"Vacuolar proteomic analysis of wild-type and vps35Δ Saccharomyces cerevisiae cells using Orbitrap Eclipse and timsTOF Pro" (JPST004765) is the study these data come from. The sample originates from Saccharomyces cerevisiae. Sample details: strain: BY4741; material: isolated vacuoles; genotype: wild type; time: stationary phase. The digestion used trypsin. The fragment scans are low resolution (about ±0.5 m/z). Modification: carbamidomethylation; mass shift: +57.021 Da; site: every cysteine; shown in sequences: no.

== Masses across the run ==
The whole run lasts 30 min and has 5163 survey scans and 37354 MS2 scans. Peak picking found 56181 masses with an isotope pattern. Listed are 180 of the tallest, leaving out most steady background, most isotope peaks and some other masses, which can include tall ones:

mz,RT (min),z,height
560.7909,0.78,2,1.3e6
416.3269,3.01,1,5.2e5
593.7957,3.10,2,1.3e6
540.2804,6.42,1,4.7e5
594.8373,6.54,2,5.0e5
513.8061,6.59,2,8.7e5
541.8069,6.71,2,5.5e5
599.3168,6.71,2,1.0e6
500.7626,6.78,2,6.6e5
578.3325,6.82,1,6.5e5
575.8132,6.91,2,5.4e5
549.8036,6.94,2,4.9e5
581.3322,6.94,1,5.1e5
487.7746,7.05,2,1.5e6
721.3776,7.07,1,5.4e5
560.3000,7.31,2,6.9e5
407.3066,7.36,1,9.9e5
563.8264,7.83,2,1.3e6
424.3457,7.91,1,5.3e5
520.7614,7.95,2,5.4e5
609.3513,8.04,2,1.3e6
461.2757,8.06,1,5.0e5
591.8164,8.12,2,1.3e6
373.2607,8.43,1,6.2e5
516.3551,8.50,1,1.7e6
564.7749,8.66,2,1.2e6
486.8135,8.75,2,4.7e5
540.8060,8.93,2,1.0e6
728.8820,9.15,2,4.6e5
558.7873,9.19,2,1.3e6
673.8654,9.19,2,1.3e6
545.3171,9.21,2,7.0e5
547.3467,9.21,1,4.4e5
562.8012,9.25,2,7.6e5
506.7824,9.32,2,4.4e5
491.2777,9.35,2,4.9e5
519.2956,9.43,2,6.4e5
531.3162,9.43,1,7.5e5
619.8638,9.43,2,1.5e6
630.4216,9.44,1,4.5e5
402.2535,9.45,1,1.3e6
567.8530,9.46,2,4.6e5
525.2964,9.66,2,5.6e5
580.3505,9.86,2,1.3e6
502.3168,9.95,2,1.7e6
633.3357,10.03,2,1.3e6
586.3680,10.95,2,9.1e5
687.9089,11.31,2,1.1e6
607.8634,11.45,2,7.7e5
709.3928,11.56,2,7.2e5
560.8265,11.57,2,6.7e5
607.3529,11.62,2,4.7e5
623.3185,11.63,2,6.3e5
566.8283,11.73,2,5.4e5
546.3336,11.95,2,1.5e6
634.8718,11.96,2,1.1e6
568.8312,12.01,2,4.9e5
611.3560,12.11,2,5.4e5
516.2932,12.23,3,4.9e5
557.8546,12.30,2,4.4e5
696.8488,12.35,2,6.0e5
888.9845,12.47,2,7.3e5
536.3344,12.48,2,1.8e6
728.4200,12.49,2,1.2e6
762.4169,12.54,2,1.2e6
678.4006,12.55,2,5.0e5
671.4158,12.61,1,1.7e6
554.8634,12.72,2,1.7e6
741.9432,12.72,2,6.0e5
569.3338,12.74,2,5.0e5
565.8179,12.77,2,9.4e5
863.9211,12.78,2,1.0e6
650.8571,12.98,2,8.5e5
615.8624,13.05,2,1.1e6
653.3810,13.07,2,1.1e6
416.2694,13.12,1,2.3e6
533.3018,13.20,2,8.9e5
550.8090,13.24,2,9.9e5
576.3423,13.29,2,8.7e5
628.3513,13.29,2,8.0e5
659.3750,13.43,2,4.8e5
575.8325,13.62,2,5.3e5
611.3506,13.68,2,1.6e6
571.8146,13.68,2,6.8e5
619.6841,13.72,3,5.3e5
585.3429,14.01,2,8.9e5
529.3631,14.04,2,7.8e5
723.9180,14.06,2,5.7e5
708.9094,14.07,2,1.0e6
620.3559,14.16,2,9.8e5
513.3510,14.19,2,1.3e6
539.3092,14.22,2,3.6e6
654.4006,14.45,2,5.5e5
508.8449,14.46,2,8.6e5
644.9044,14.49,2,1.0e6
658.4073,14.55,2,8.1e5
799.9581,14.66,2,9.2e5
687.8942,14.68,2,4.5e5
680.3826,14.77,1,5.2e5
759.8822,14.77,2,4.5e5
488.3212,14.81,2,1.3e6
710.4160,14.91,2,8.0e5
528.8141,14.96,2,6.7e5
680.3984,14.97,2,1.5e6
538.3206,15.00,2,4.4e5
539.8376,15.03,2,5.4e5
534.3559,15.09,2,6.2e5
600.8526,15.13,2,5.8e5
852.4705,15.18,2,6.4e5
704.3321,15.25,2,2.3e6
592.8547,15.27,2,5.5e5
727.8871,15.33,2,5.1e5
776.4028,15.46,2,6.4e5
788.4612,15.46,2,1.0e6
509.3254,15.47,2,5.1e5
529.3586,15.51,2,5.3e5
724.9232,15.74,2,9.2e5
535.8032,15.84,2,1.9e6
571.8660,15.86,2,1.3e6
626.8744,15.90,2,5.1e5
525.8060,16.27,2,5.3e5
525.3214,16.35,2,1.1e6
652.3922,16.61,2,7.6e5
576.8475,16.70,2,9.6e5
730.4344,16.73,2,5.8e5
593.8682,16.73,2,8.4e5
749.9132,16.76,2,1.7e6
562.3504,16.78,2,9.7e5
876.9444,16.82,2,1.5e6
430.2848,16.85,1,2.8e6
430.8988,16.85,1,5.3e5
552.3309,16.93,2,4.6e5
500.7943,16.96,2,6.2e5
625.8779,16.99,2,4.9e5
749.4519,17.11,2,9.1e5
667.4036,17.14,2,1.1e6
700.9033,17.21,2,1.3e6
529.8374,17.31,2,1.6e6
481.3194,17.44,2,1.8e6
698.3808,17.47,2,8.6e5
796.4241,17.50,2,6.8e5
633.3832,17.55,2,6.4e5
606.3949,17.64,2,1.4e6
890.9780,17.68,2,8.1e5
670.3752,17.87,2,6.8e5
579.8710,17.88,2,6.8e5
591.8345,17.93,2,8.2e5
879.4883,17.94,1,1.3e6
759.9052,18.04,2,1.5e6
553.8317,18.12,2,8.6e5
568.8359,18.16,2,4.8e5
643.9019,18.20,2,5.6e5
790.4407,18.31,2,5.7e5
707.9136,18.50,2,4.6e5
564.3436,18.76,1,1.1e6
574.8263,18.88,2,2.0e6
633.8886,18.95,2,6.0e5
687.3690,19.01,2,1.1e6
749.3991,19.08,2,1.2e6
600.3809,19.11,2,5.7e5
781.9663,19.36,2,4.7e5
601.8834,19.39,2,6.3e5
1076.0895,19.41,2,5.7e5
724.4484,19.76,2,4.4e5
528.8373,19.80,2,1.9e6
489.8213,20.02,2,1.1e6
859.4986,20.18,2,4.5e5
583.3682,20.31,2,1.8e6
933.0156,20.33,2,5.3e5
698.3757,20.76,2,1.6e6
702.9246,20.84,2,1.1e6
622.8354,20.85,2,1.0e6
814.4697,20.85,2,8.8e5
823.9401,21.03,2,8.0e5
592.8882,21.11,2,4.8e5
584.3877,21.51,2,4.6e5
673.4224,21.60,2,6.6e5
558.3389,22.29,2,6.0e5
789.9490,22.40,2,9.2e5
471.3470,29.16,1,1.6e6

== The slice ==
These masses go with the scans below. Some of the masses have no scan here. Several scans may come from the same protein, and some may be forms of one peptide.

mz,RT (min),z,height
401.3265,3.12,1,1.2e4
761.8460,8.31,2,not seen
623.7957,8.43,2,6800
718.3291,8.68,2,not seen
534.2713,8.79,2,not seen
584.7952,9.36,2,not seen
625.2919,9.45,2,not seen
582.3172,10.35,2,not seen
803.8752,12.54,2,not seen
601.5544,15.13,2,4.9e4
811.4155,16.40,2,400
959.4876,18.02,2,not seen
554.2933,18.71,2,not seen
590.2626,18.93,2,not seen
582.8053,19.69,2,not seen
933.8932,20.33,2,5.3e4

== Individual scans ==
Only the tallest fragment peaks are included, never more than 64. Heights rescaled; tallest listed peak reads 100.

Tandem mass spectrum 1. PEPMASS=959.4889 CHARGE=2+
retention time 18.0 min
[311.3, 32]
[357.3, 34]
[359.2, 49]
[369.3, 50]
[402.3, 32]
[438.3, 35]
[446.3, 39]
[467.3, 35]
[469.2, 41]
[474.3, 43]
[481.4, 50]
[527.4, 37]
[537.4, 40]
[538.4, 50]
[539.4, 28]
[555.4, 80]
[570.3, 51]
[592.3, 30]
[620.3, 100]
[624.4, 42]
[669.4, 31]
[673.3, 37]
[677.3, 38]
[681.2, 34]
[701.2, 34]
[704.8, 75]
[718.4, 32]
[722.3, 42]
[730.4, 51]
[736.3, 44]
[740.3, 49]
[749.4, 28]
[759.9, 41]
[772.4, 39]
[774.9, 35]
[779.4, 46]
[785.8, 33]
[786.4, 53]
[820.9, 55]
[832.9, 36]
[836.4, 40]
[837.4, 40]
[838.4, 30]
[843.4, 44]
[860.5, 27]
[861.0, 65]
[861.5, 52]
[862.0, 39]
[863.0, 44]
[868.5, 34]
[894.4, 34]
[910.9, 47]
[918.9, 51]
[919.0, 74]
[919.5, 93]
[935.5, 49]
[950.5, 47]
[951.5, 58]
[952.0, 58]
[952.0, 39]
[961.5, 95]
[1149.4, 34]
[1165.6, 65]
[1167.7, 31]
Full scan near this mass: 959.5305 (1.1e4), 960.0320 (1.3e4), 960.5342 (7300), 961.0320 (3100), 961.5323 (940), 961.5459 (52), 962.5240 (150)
Matched peaks:
359.2 → y3 +SPR
446.3 → y4 +S
620.3 → y6 +SS
749.4 → y7 +E
836.4 → y8 +S
935.5 → y9 +V
860.5 → y16++
369.3 → b4
555.4 → b6 +SV
669.4 → b7 +N
438.3 → b5-H2O
537.4 → b6-H2O
950.5 → p-H2O++
Proposed sequence: VVLGSVNQWVSESSSSPR
Estimated confidence: almost certain

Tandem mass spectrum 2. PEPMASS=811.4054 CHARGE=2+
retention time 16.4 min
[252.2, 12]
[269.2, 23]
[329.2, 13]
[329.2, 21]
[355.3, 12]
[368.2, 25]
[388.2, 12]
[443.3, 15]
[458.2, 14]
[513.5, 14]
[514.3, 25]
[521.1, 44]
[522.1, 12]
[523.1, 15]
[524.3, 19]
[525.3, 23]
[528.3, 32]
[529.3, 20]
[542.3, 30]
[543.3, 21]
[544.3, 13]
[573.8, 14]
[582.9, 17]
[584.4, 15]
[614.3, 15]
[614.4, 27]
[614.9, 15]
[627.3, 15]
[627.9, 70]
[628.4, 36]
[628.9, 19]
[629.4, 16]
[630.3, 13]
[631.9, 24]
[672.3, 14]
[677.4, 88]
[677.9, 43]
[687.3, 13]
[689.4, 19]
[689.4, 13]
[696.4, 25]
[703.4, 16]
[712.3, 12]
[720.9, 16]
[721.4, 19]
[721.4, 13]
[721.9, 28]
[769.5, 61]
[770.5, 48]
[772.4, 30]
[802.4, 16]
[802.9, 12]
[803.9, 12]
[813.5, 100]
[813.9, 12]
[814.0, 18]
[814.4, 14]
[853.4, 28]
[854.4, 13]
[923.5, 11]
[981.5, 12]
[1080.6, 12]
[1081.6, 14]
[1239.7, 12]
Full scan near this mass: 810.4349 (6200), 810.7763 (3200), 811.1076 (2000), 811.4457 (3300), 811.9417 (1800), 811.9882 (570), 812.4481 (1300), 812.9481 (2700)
Matched peaks:
269.2 → y2 +SY
368.2 → y3 +V
528.3 → y4 +C
853.4 → y7 +PDL
1080.6 → y9 +AR
329.2 → b3 +TLN
443.3 → b4 +N
542.3 → b5 +V
769.5 → b7 +AR
981.5 → b9 +PD
627.9 → b11++ +LC
677.4 → b12++ +V
524.3 → b5-H2O
525.3 → b5-NH3
514.3 → a5
802.4 → p-H2O++
854.4 → y7 M+1
Proposed sequence: TLNNVARPDLCVSY
Estimated confidence: almost certain

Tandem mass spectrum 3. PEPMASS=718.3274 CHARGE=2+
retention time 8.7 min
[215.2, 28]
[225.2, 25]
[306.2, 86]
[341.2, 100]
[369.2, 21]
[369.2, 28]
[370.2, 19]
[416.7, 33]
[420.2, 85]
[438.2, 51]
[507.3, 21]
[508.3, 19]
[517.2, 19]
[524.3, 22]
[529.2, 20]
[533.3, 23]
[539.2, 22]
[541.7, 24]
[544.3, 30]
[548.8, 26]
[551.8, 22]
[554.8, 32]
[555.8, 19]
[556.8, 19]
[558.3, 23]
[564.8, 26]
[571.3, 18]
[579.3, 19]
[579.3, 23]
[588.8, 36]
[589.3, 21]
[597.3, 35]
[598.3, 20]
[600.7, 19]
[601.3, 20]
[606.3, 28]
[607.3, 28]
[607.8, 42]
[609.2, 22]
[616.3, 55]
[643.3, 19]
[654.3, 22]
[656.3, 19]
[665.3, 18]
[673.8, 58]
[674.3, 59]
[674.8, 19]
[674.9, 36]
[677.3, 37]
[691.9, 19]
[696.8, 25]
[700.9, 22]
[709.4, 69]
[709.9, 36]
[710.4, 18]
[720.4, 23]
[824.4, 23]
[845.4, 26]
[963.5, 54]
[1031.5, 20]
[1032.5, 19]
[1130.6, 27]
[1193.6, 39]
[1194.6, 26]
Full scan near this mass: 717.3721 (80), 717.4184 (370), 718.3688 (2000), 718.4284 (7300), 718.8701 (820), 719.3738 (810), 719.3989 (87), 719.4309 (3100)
Matched peaks:
306.2 → y3 +TDA
533.3 → y5 +KV
1193.6 → y12
597.3 → y12++
1031.5 → b10
1130.6 → b11 +V
616.3 → b12++ +T
673.8 → b13++ +D
225.2 → b2-H2O
369.2 → b4-H2O
215.2 → a2
709.4 → p-H2O++
1194.6 → y12 M+1
Proposed sequence: EIGSSGEENKVTDA
Estimated confidence: about even

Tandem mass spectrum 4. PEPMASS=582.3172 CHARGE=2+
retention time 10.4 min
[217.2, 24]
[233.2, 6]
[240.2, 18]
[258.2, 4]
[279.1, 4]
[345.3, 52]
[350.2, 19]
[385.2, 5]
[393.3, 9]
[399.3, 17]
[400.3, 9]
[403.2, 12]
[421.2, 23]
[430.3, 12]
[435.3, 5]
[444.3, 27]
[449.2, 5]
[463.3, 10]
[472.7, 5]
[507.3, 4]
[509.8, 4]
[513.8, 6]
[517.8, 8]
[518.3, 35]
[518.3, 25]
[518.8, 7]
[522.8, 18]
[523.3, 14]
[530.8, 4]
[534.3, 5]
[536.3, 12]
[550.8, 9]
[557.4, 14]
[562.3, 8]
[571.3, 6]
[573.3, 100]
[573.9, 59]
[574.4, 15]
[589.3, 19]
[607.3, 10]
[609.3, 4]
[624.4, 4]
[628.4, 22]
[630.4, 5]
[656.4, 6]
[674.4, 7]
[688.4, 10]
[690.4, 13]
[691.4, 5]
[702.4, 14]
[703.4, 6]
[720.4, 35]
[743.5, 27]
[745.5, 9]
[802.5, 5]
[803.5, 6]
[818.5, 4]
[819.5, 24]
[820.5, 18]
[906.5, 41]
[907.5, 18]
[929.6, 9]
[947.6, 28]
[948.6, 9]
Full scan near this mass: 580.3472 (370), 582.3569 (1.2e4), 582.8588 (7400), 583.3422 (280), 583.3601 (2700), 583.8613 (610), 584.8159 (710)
Matched peaks:
217.2 → y2 +PT
345.3 → y3 +K
444.3 → y4 +V
557.4 → y5 +I
279.1 → y5++
628.4 → y6 +A
743.5 → y7 +D
906.5 → y8 +Y
517.8 → y9++ +K
258.2 → b2 +EK
421.2 → b3 +Y
536.3 → b4 +D
607.3 → b5 +A
720.4 → b6 +I
819.5 → b7 +V
947.6 → b8 +K
240.2 → b2-H2O
403.2 → b3-H2O
518.3 → b4-H2O
589.3 → b5-H2O
702.4 → b6-H2O
802.5 → b7-NH3
929.6 → b8-H2O
393.3 → a3
573.3 → p-H2O++
907.5 → y8 M+1
948.6 → b8 M+1
Proposed sequence: EKYDAIVKPT
Estimated confidence: almost certain

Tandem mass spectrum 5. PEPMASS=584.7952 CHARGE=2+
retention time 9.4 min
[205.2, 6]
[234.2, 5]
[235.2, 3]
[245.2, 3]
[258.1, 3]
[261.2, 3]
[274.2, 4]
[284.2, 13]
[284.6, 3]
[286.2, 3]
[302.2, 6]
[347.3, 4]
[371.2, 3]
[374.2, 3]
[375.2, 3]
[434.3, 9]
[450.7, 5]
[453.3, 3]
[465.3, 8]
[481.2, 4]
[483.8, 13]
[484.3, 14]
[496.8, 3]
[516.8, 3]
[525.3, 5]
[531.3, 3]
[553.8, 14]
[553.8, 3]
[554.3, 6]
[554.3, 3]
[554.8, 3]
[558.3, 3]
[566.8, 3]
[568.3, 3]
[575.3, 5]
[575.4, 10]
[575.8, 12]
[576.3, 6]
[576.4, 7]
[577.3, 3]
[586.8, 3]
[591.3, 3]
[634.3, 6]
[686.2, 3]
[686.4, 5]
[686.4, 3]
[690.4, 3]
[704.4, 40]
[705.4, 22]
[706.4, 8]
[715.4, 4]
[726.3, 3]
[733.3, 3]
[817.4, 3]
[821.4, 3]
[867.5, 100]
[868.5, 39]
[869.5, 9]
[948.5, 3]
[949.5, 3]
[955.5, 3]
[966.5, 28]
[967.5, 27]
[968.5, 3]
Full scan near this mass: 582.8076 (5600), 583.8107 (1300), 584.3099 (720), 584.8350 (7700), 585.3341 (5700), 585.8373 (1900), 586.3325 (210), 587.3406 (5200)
Matched peaks:
234.2 → y2 +SK
347.3 → y3 +L
575.4 → y5 +NN
704.4 → y6 +E
867.5 → y7 +Y
434.3 → y7++
966.5 → y8 +V
483.8 → y8++
302.2 → b3 +TTV
465.3 → b4 +Y
558.3 → y5-NH3
686.4 → y6-H2O
948.5 → y8-H2O
949.5 → y8-NH3
284.2 → b3-H2O
690.4 → b6-H2O
274.2 → a3
575.8 → p-H2O++
705.4 → y6 M+1
868.5 → y7 M+1
Proposed sequence: TTVYENNLSK
Estimated confidence: almost certain

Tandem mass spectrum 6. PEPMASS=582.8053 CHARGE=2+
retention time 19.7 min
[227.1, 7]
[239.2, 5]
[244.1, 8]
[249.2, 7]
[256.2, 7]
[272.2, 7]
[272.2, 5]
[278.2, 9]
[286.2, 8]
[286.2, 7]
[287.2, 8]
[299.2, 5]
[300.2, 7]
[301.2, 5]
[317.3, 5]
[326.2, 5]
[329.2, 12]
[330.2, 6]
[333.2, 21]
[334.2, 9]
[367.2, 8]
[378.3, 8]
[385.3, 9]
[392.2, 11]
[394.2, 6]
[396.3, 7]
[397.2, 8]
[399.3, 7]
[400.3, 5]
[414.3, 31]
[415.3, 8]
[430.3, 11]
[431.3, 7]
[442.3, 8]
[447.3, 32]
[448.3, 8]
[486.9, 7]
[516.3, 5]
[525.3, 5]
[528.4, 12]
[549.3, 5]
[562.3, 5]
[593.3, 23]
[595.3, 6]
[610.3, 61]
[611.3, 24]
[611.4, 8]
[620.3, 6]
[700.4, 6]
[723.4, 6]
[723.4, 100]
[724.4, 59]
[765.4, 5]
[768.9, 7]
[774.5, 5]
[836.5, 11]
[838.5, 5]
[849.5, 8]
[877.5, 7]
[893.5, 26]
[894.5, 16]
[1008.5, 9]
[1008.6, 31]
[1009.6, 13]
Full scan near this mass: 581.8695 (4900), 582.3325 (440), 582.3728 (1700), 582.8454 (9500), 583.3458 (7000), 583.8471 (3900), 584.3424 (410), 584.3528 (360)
Matched peaks:
333.2 → y2 +WK
447.3 → y3 +N
610.3 → y4 +Y
723.4 → y5 +L
836.5 → y6 +L
893.5 → y7 +G
1008.6 → y8 +D
272.2 → b3 +GVD
329.2 → b4 +G
442.3 → b5 +L
430.3 → y3-NH3
593.3 → y4-NH3
700.4 → b7-H2O
244.1 → a3
414.3 → a5
448.3 → y3 M+1
611.3 → y4 M+1
724.4 → y5 M+1
894.5 → y7 M+1
1009.6 → y8 M+1
Proposed sequence: GVDGLLYNWK
Estimated confidence: almost certain

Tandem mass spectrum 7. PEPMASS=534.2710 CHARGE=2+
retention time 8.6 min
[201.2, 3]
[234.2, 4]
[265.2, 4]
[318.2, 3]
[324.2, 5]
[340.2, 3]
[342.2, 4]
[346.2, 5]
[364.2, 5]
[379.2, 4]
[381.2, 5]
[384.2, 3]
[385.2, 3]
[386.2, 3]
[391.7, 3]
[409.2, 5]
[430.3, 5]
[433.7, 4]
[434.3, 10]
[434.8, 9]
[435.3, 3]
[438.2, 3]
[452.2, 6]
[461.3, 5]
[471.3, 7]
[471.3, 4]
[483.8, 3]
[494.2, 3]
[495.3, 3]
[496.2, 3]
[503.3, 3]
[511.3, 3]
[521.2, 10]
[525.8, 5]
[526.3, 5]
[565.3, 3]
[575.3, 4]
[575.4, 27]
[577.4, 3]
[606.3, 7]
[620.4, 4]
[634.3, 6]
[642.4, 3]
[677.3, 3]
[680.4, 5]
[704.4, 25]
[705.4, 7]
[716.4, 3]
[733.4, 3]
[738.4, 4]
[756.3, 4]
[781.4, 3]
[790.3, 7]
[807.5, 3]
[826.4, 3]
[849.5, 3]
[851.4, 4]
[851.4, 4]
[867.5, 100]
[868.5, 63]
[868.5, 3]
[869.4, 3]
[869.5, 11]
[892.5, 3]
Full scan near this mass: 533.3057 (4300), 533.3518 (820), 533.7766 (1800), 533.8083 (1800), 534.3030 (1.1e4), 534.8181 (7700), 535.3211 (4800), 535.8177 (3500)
Relative to scan 5, this peptide measures about 101.05 Da lighter. Recurring here: scan 5's y2, y5, y6, y7 and y7++. Shifted by that mass: scan 5's b3 to 201.2 (b2 here), b4 to 364.2 (b3 here).
Matched peaks:
234.2 → y2 +SK
461.3 → y4 +NL
575.4 → y5 +N
704.4 → y6 +E
867.5 → y7 +Y
434.3 → y7++
201.2 → b2 +TV
364.2 → b3 +Y
849.5 → y7-H2O
346.2 → b3-H2O
705.4 → y6 M+1
868.5 → y7 M+1
Proposed sequence: TVYENNLSK
Estimated confidence: almost certain

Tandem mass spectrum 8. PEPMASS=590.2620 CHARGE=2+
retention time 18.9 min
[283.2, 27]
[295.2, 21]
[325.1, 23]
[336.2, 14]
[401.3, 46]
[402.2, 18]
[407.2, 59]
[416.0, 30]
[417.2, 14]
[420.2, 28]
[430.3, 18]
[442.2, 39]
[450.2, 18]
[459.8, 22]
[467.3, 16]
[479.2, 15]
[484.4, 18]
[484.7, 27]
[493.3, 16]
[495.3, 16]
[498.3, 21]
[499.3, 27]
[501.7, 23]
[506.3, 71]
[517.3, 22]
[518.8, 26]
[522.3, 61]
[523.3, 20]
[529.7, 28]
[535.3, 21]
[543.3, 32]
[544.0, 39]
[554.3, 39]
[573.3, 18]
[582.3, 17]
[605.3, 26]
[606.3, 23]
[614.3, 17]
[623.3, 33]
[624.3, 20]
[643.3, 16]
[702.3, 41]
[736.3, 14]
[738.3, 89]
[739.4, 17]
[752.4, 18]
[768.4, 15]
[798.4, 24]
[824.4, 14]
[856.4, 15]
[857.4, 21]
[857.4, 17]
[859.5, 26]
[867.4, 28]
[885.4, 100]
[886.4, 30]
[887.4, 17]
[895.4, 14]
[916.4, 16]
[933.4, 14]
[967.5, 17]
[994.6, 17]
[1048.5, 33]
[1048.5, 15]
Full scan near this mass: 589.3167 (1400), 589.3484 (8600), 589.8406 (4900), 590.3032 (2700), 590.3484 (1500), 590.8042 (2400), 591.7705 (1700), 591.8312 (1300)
Matched peaks:
295.2 → y2 +YI
442.2 → y3 +F
407.2 → b3 +DKY
522.3 → b4 +D
623.3 → b5 +T
738.3 → b6 +D
885.4 → b7 +F
1048.5 → b8 +Y
605.3 → b5-H2O
867.4 → b7-H2O
523.3 → b4 M+1
739.4 → b6 M+1
886.4 → b7 M+1
Proposed sequence: DKYDTDFYI
Estimated confidence: almost certain

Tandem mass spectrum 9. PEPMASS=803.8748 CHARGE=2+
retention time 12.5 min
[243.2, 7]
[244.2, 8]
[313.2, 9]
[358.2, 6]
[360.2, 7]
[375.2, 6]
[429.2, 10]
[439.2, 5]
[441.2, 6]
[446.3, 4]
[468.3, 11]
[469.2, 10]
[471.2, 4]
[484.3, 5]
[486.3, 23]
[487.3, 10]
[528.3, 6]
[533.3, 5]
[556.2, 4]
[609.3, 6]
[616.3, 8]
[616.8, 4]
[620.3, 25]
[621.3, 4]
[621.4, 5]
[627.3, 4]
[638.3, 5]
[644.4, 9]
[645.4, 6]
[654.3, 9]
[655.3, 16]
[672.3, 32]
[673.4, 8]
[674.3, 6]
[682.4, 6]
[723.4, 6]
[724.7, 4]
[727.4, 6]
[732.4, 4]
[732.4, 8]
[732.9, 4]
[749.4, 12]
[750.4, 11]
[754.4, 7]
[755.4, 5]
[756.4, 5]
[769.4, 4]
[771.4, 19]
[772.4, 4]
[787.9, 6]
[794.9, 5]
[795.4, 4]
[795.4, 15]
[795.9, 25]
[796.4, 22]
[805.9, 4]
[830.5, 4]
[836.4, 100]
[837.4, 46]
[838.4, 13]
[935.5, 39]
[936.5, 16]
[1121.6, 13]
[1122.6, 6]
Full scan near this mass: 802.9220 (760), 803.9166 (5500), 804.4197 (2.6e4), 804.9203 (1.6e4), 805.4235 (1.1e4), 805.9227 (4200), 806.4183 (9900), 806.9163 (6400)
Relative to scan 1, this peptide measures about 311.23 Da lighter. Shared peaks include that scan's y4, y6, y7, y8 and y9. Moved by the same mass: that scan's b6 to 244.2 (b3 here), b7 to 358.2 (b4 here).
Matched peaks:
446.3 → y4
533.3 → y5 +S
620.3 → y6 +S
749.4 → y7 +E
375.2 → y7++
836.4 → y8 +S
935.5 → y9 +V
1121.6 → y10 +W
682.4 → y12++ +NQ
244.2 → b3 +GSV
358.2 → b4 +N
486.3 → b5 +Q
672.3 → b6 +W
771.4 → b7 +V
429.2 → y4-NH3
732.4 → y7-NH3
468.3 → b5-H2O
654.3 → b6-H2O
655.3 → b6-NH3
754.4 → b7-NH3
644.4 → a6
830.5 → a8
794.9 → p-H2O++
621.3 → y6 M+1
673.4 → b6 M+1
772.4 → b7 M+1
837.4 → y8 M+1
936.5 → y9 M+1
1122.6 → y10 M+1
Proposed sequence: GSVNQWVSESSSSPR
Estimated confidence: almost certain

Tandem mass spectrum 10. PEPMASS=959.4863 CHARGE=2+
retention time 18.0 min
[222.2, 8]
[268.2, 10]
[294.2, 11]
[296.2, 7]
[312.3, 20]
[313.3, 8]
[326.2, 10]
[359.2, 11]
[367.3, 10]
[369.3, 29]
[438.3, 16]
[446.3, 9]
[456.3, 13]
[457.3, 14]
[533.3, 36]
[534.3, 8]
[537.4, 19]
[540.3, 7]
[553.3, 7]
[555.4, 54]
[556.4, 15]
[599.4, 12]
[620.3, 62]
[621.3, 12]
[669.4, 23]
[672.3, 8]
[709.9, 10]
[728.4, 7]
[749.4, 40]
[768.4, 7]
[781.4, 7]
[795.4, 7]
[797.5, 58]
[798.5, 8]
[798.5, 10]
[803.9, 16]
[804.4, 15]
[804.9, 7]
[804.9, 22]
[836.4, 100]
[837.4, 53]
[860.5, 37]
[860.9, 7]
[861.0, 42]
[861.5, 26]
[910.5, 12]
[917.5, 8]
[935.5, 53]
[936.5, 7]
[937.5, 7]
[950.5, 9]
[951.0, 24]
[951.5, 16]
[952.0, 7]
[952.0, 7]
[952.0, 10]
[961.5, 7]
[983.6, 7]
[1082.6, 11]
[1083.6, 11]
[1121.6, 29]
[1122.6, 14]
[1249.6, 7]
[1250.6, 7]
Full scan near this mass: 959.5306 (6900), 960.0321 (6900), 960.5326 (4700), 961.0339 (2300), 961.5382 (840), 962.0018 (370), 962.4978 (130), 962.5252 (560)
Same precursor as scan 1 and at about the same time. The peaks in common include scan 1's b7, y3, y4, y6, y7, y8, y9 and y16++.
Matched peaks:
359.2 → y3 +SPR
446.3 → y4 +S
533.3 → y5 +S
620.3 → y6 +S
749.4 → y7 +E
836.4 → y8 +S
935.5 → y9 +V
1121.6 → y10 +W
1249.6 → y11 +Q
803.9 → y15++
860.5 → y16++ +L
312.3 → b3 +VVL
369.3 → b4 +G
456.3 → b5 +S
555.4 → b6 +V
669.4 → b7 +N
797.5 → b8 +Q
983.6 → b9 +W
1082.6 → b10 +V
917.5 → y9-H2O
294.2 → b3-H2O
438.3 → b5-H2O
537.4 → b6-H2O
950.5 → p-H2O++
534.3 → y5 M+1
556.4 → b6 M+1
621.3 → y6 M+1
798.5 → b8 M+1
837.4 → y8 M+1
936.5 → y9 M+1
1122.6 → y10 M+1
Proposed sequence: VVLGSVNQWVSESSSSPR
Estimated confidence: almost certain

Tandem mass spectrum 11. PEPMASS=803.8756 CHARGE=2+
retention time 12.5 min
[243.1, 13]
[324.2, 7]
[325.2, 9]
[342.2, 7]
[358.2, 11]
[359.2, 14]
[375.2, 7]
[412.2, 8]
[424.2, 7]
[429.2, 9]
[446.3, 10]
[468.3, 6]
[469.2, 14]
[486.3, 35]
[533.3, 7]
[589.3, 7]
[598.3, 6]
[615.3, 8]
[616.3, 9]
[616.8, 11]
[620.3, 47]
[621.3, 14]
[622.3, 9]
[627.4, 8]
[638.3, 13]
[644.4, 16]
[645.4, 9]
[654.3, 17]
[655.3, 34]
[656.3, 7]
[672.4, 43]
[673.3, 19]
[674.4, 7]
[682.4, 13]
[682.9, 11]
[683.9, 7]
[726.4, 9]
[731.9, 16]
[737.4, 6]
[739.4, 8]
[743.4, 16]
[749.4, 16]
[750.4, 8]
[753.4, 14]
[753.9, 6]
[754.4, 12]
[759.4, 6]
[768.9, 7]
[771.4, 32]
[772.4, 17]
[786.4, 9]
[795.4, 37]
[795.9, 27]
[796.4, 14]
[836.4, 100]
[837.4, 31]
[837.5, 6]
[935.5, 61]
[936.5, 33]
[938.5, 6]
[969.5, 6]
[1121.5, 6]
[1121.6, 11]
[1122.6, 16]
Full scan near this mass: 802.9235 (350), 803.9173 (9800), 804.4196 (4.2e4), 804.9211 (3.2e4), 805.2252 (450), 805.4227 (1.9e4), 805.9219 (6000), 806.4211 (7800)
Same precursor as scan 9 and at about the same time. Shared peaks include scan 9's y5, y6, y7, y7++, y8, y9, y10 and y12++.
Matched peaks:
359.2 → y3 +SPR
446.3 → y4 +S
533.3 → y5 +S
620.3 → y6 +S
749.4 → y7 +E
375.2 → y7++
836.4 → y8 +S
935.5 → y9 +V
1121.6 → y10 +W
682.4 → y12++ +NQ
731.9 → y13++ +V
358.2 → b4
486.3 → b5 +Q
672.4 → b6 +W
771.4 → b7 +V
342.2 → y3-NH3
429.2 → y4-NH3
469.2 → b5-NH3
654.3 → b6-H2O
655.3 → b6-NH3
753.4 → b7-H2O
969.5 → b9-H2O
644.4 → a6
743.4 → a7
621.3 → y6 M+1
656.3 → b6-NH3 M+1
673.3 → b6 M+1
750.4 → y7 M+1
772.4 → b7 M+1
837.4 → y8 M+1
936.5 → y9 M+1
Proposed sequence: GSVNQWVSESSSSPR
Estimated confidence: almost certain

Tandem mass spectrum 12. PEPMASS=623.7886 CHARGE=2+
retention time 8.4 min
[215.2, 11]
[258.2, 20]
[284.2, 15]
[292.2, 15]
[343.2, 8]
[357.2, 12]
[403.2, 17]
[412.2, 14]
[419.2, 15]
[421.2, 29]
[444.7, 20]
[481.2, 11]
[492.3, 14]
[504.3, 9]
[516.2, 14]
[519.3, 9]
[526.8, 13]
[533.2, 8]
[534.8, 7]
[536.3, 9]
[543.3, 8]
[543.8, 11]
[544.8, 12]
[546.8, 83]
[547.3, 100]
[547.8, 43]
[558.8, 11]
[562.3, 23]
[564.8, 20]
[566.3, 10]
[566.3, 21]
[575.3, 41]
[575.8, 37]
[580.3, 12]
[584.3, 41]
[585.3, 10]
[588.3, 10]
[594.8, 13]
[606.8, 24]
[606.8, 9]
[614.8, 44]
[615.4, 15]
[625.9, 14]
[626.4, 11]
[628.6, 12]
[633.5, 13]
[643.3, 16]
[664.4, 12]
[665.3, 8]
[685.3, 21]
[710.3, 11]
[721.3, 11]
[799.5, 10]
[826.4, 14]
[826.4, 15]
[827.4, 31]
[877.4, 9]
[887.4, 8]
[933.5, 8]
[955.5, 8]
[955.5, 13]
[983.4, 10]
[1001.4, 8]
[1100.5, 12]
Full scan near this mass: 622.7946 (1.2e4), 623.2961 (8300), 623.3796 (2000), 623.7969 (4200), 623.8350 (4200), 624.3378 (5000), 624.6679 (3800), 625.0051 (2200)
Matched peaks:
562.3 → y5
826.4 → y7 +YT
955.5 → y8 +E
546.8 → y9++ +H
575.3 → y10++ +G
292.2 → b3 +PGH
421.2 → b4 +E
584.3 → b5 +Y
685.3 → b6 +T
887.4 → b8 +SD
1001.4 → b9 +N
1100.5 → b10 +V
343.2 → y3-NH3
403.2 → b4-H2O
566.3 → b5-H2O
983.4 → b9-H2O
614.8 → p-H2O++
585.3 → b5 M+1
Proposed sequence: PGHEYTSDNVK
Estimated confidence: almost certain

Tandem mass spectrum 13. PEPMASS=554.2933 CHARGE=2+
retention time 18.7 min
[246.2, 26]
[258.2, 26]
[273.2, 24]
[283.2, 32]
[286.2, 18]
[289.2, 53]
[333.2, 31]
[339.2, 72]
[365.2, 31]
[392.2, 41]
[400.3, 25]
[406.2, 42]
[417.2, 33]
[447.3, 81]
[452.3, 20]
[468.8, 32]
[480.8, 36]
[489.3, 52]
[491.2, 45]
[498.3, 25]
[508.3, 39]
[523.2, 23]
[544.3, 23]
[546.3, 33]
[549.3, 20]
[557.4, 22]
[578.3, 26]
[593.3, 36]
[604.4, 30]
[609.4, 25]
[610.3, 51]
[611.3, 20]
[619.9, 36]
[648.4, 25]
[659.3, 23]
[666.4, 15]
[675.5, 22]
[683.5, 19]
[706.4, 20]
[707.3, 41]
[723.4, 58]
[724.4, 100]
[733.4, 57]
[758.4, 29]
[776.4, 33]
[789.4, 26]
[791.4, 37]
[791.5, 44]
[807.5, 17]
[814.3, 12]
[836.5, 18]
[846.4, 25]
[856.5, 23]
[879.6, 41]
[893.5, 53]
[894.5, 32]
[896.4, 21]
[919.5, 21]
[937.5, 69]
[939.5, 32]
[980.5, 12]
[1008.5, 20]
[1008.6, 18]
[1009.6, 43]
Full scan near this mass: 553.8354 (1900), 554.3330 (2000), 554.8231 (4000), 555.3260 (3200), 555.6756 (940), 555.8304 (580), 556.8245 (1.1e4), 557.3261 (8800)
Against scan 6, the neutral mass is about 57.02 Da lighter. The peaks in common include scan 6's y2, y3, y4, y5, y6, y7 and y8.
Matched peaks:
333.2 → y2 +WK
447.3 → y3 +N
610.3 → y4 +Y
723.4 → y5 +L
836.5 → y6 +L
893.5 → y7 +G
1008.5 → y8 +D
498.3 → b5
706.4 → y5-NH3
758.4 → b7-NH3
611.3 → y4 M+1
894.5 → y7 M+1
Proposed sequence: VDGLLYNWK
Estimated confidence: highly likely

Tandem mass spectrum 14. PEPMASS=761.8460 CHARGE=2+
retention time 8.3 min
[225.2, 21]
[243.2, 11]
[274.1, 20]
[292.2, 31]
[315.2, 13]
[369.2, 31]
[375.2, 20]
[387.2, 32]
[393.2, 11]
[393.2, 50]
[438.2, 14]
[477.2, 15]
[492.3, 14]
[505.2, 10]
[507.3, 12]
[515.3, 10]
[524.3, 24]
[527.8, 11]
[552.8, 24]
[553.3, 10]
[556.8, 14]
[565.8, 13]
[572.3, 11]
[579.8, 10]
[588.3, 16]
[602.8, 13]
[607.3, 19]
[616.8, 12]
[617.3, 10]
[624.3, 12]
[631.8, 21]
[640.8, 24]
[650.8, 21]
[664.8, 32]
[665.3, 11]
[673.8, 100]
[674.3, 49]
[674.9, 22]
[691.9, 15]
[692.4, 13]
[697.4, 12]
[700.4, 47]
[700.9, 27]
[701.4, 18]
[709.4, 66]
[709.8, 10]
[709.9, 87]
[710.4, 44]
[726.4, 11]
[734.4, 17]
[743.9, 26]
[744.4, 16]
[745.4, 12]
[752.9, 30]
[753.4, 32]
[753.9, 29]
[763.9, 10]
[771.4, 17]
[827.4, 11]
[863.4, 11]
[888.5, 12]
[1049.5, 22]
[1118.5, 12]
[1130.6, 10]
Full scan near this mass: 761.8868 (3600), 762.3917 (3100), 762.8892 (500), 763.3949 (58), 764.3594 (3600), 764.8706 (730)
Matched peaks:
292.2 → y3 +DAS
393.2 → y4 +T
492.3 → y5 +V
734.4 → y7 +NK
863.4 → y8 +E
1049.5 → y10 +GE
640.8 → y13++ +GSS
697.4 → y14++ +I
243.2 → b2 +EI
387.2 → b4 +GS
1130.6 → b11
673.8 → b13++ +TD
709.4 → b14++ +A
274.1 → y3-H2O
375.2 → y4-H2O
1118.5 → y11-H2O
225.2 → b2-H2O
369.2 → b4-H2O
771.4 → b8-H2O
752.9 → p-H2O++
Proposed sequence: EIGSSGEENKVTDAS
Estimated confidence: almost certain

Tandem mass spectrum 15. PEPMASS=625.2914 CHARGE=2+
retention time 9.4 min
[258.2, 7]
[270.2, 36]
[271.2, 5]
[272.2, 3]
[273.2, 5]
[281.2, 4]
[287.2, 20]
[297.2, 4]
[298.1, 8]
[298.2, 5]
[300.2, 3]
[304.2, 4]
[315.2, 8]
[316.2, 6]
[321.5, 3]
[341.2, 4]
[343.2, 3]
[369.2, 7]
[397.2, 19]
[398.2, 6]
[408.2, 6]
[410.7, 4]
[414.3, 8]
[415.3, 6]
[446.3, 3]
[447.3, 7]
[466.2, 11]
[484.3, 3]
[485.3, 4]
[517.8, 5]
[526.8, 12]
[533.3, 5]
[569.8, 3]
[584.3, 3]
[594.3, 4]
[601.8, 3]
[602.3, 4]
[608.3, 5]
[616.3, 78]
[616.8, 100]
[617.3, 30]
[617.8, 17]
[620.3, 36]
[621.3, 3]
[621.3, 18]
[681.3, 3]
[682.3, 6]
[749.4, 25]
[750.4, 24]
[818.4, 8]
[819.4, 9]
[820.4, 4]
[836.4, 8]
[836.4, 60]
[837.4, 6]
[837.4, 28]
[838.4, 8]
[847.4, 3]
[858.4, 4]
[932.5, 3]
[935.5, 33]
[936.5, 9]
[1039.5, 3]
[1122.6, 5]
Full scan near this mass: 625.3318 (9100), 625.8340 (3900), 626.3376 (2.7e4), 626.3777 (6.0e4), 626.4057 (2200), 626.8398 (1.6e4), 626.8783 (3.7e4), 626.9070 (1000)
Relative to scan 9, this peptide measures about 357.17 Da lighter. Recurring here: that scan's y4, y5, y6, y7, y8 and y9. Moved by the same mass: scan 9's b6 to 315.2 (b2 here), b7 to 414.3 (b3 here).
Matched peaks:
272.2 → y2 +PR
446.3 → y4 +SS
533.3 → y5 +S
620.3 → y6 +S
749.4 → y7 +E
836.4 → y8 +S
935.5 → y9 +V
315.2 → b2 +QW
414.3 → b3 +V
341.2 → y3-H2O
818.4 → y8-H2O
819.4 → y8-NH3
297.2 → b2-H2O
298.1 → b2-NH3
397.2 → b3-NH3
484.3 → b4-NH3
287.2 → a2
616.3 → p-H2O++
398.2 → b3-NH3 M+1
621.3 → y6 M+1
820.4 → y8-NH3 M+1
837.4 → y8 M+1
936.5 → y9 M+1
Proposed sequence: QWVSESSSSPR
Estimated confidence: almost certain

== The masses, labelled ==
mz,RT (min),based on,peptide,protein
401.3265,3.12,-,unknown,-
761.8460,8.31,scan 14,EIGSSGEENKVTDAS,PET10
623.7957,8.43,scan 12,PGHEYTSDNVK,GLO2
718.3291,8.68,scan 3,EIGSSGEENKVTDA (only a guess),"PET10, if the peptide is right"
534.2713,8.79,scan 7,TVYENNLSK,PET10
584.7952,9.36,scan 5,TTVYENNLSK,PET10
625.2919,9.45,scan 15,QWVSESSSSPR,PET10
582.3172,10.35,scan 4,EKYDAIVKPT,PET10
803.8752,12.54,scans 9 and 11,GSVNQWVSESSSSPR,PET10
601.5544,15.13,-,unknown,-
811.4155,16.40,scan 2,TLNNVARPDLCVSY,YPR063C
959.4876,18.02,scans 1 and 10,VVLGSVNQWVSESSSSPR,PET10
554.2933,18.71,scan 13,VDGLLYNWK,PET10
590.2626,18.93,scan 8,DKYDTDFYI,DPS1
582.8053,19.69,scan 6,GVDGLLYNWK,PET10
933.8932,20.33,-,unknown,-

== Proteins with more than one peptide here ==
- Scans 1, 4, 5, 6, 7, 9, 10, 11, 13, 14 and 15: 9 peptides of Protein PET10 (PET10, P36139). These scans cover residues 51-68, 96-105, 149-163, 200-209 and 233-242 of its 283 residues. Scan 3 may belong here too.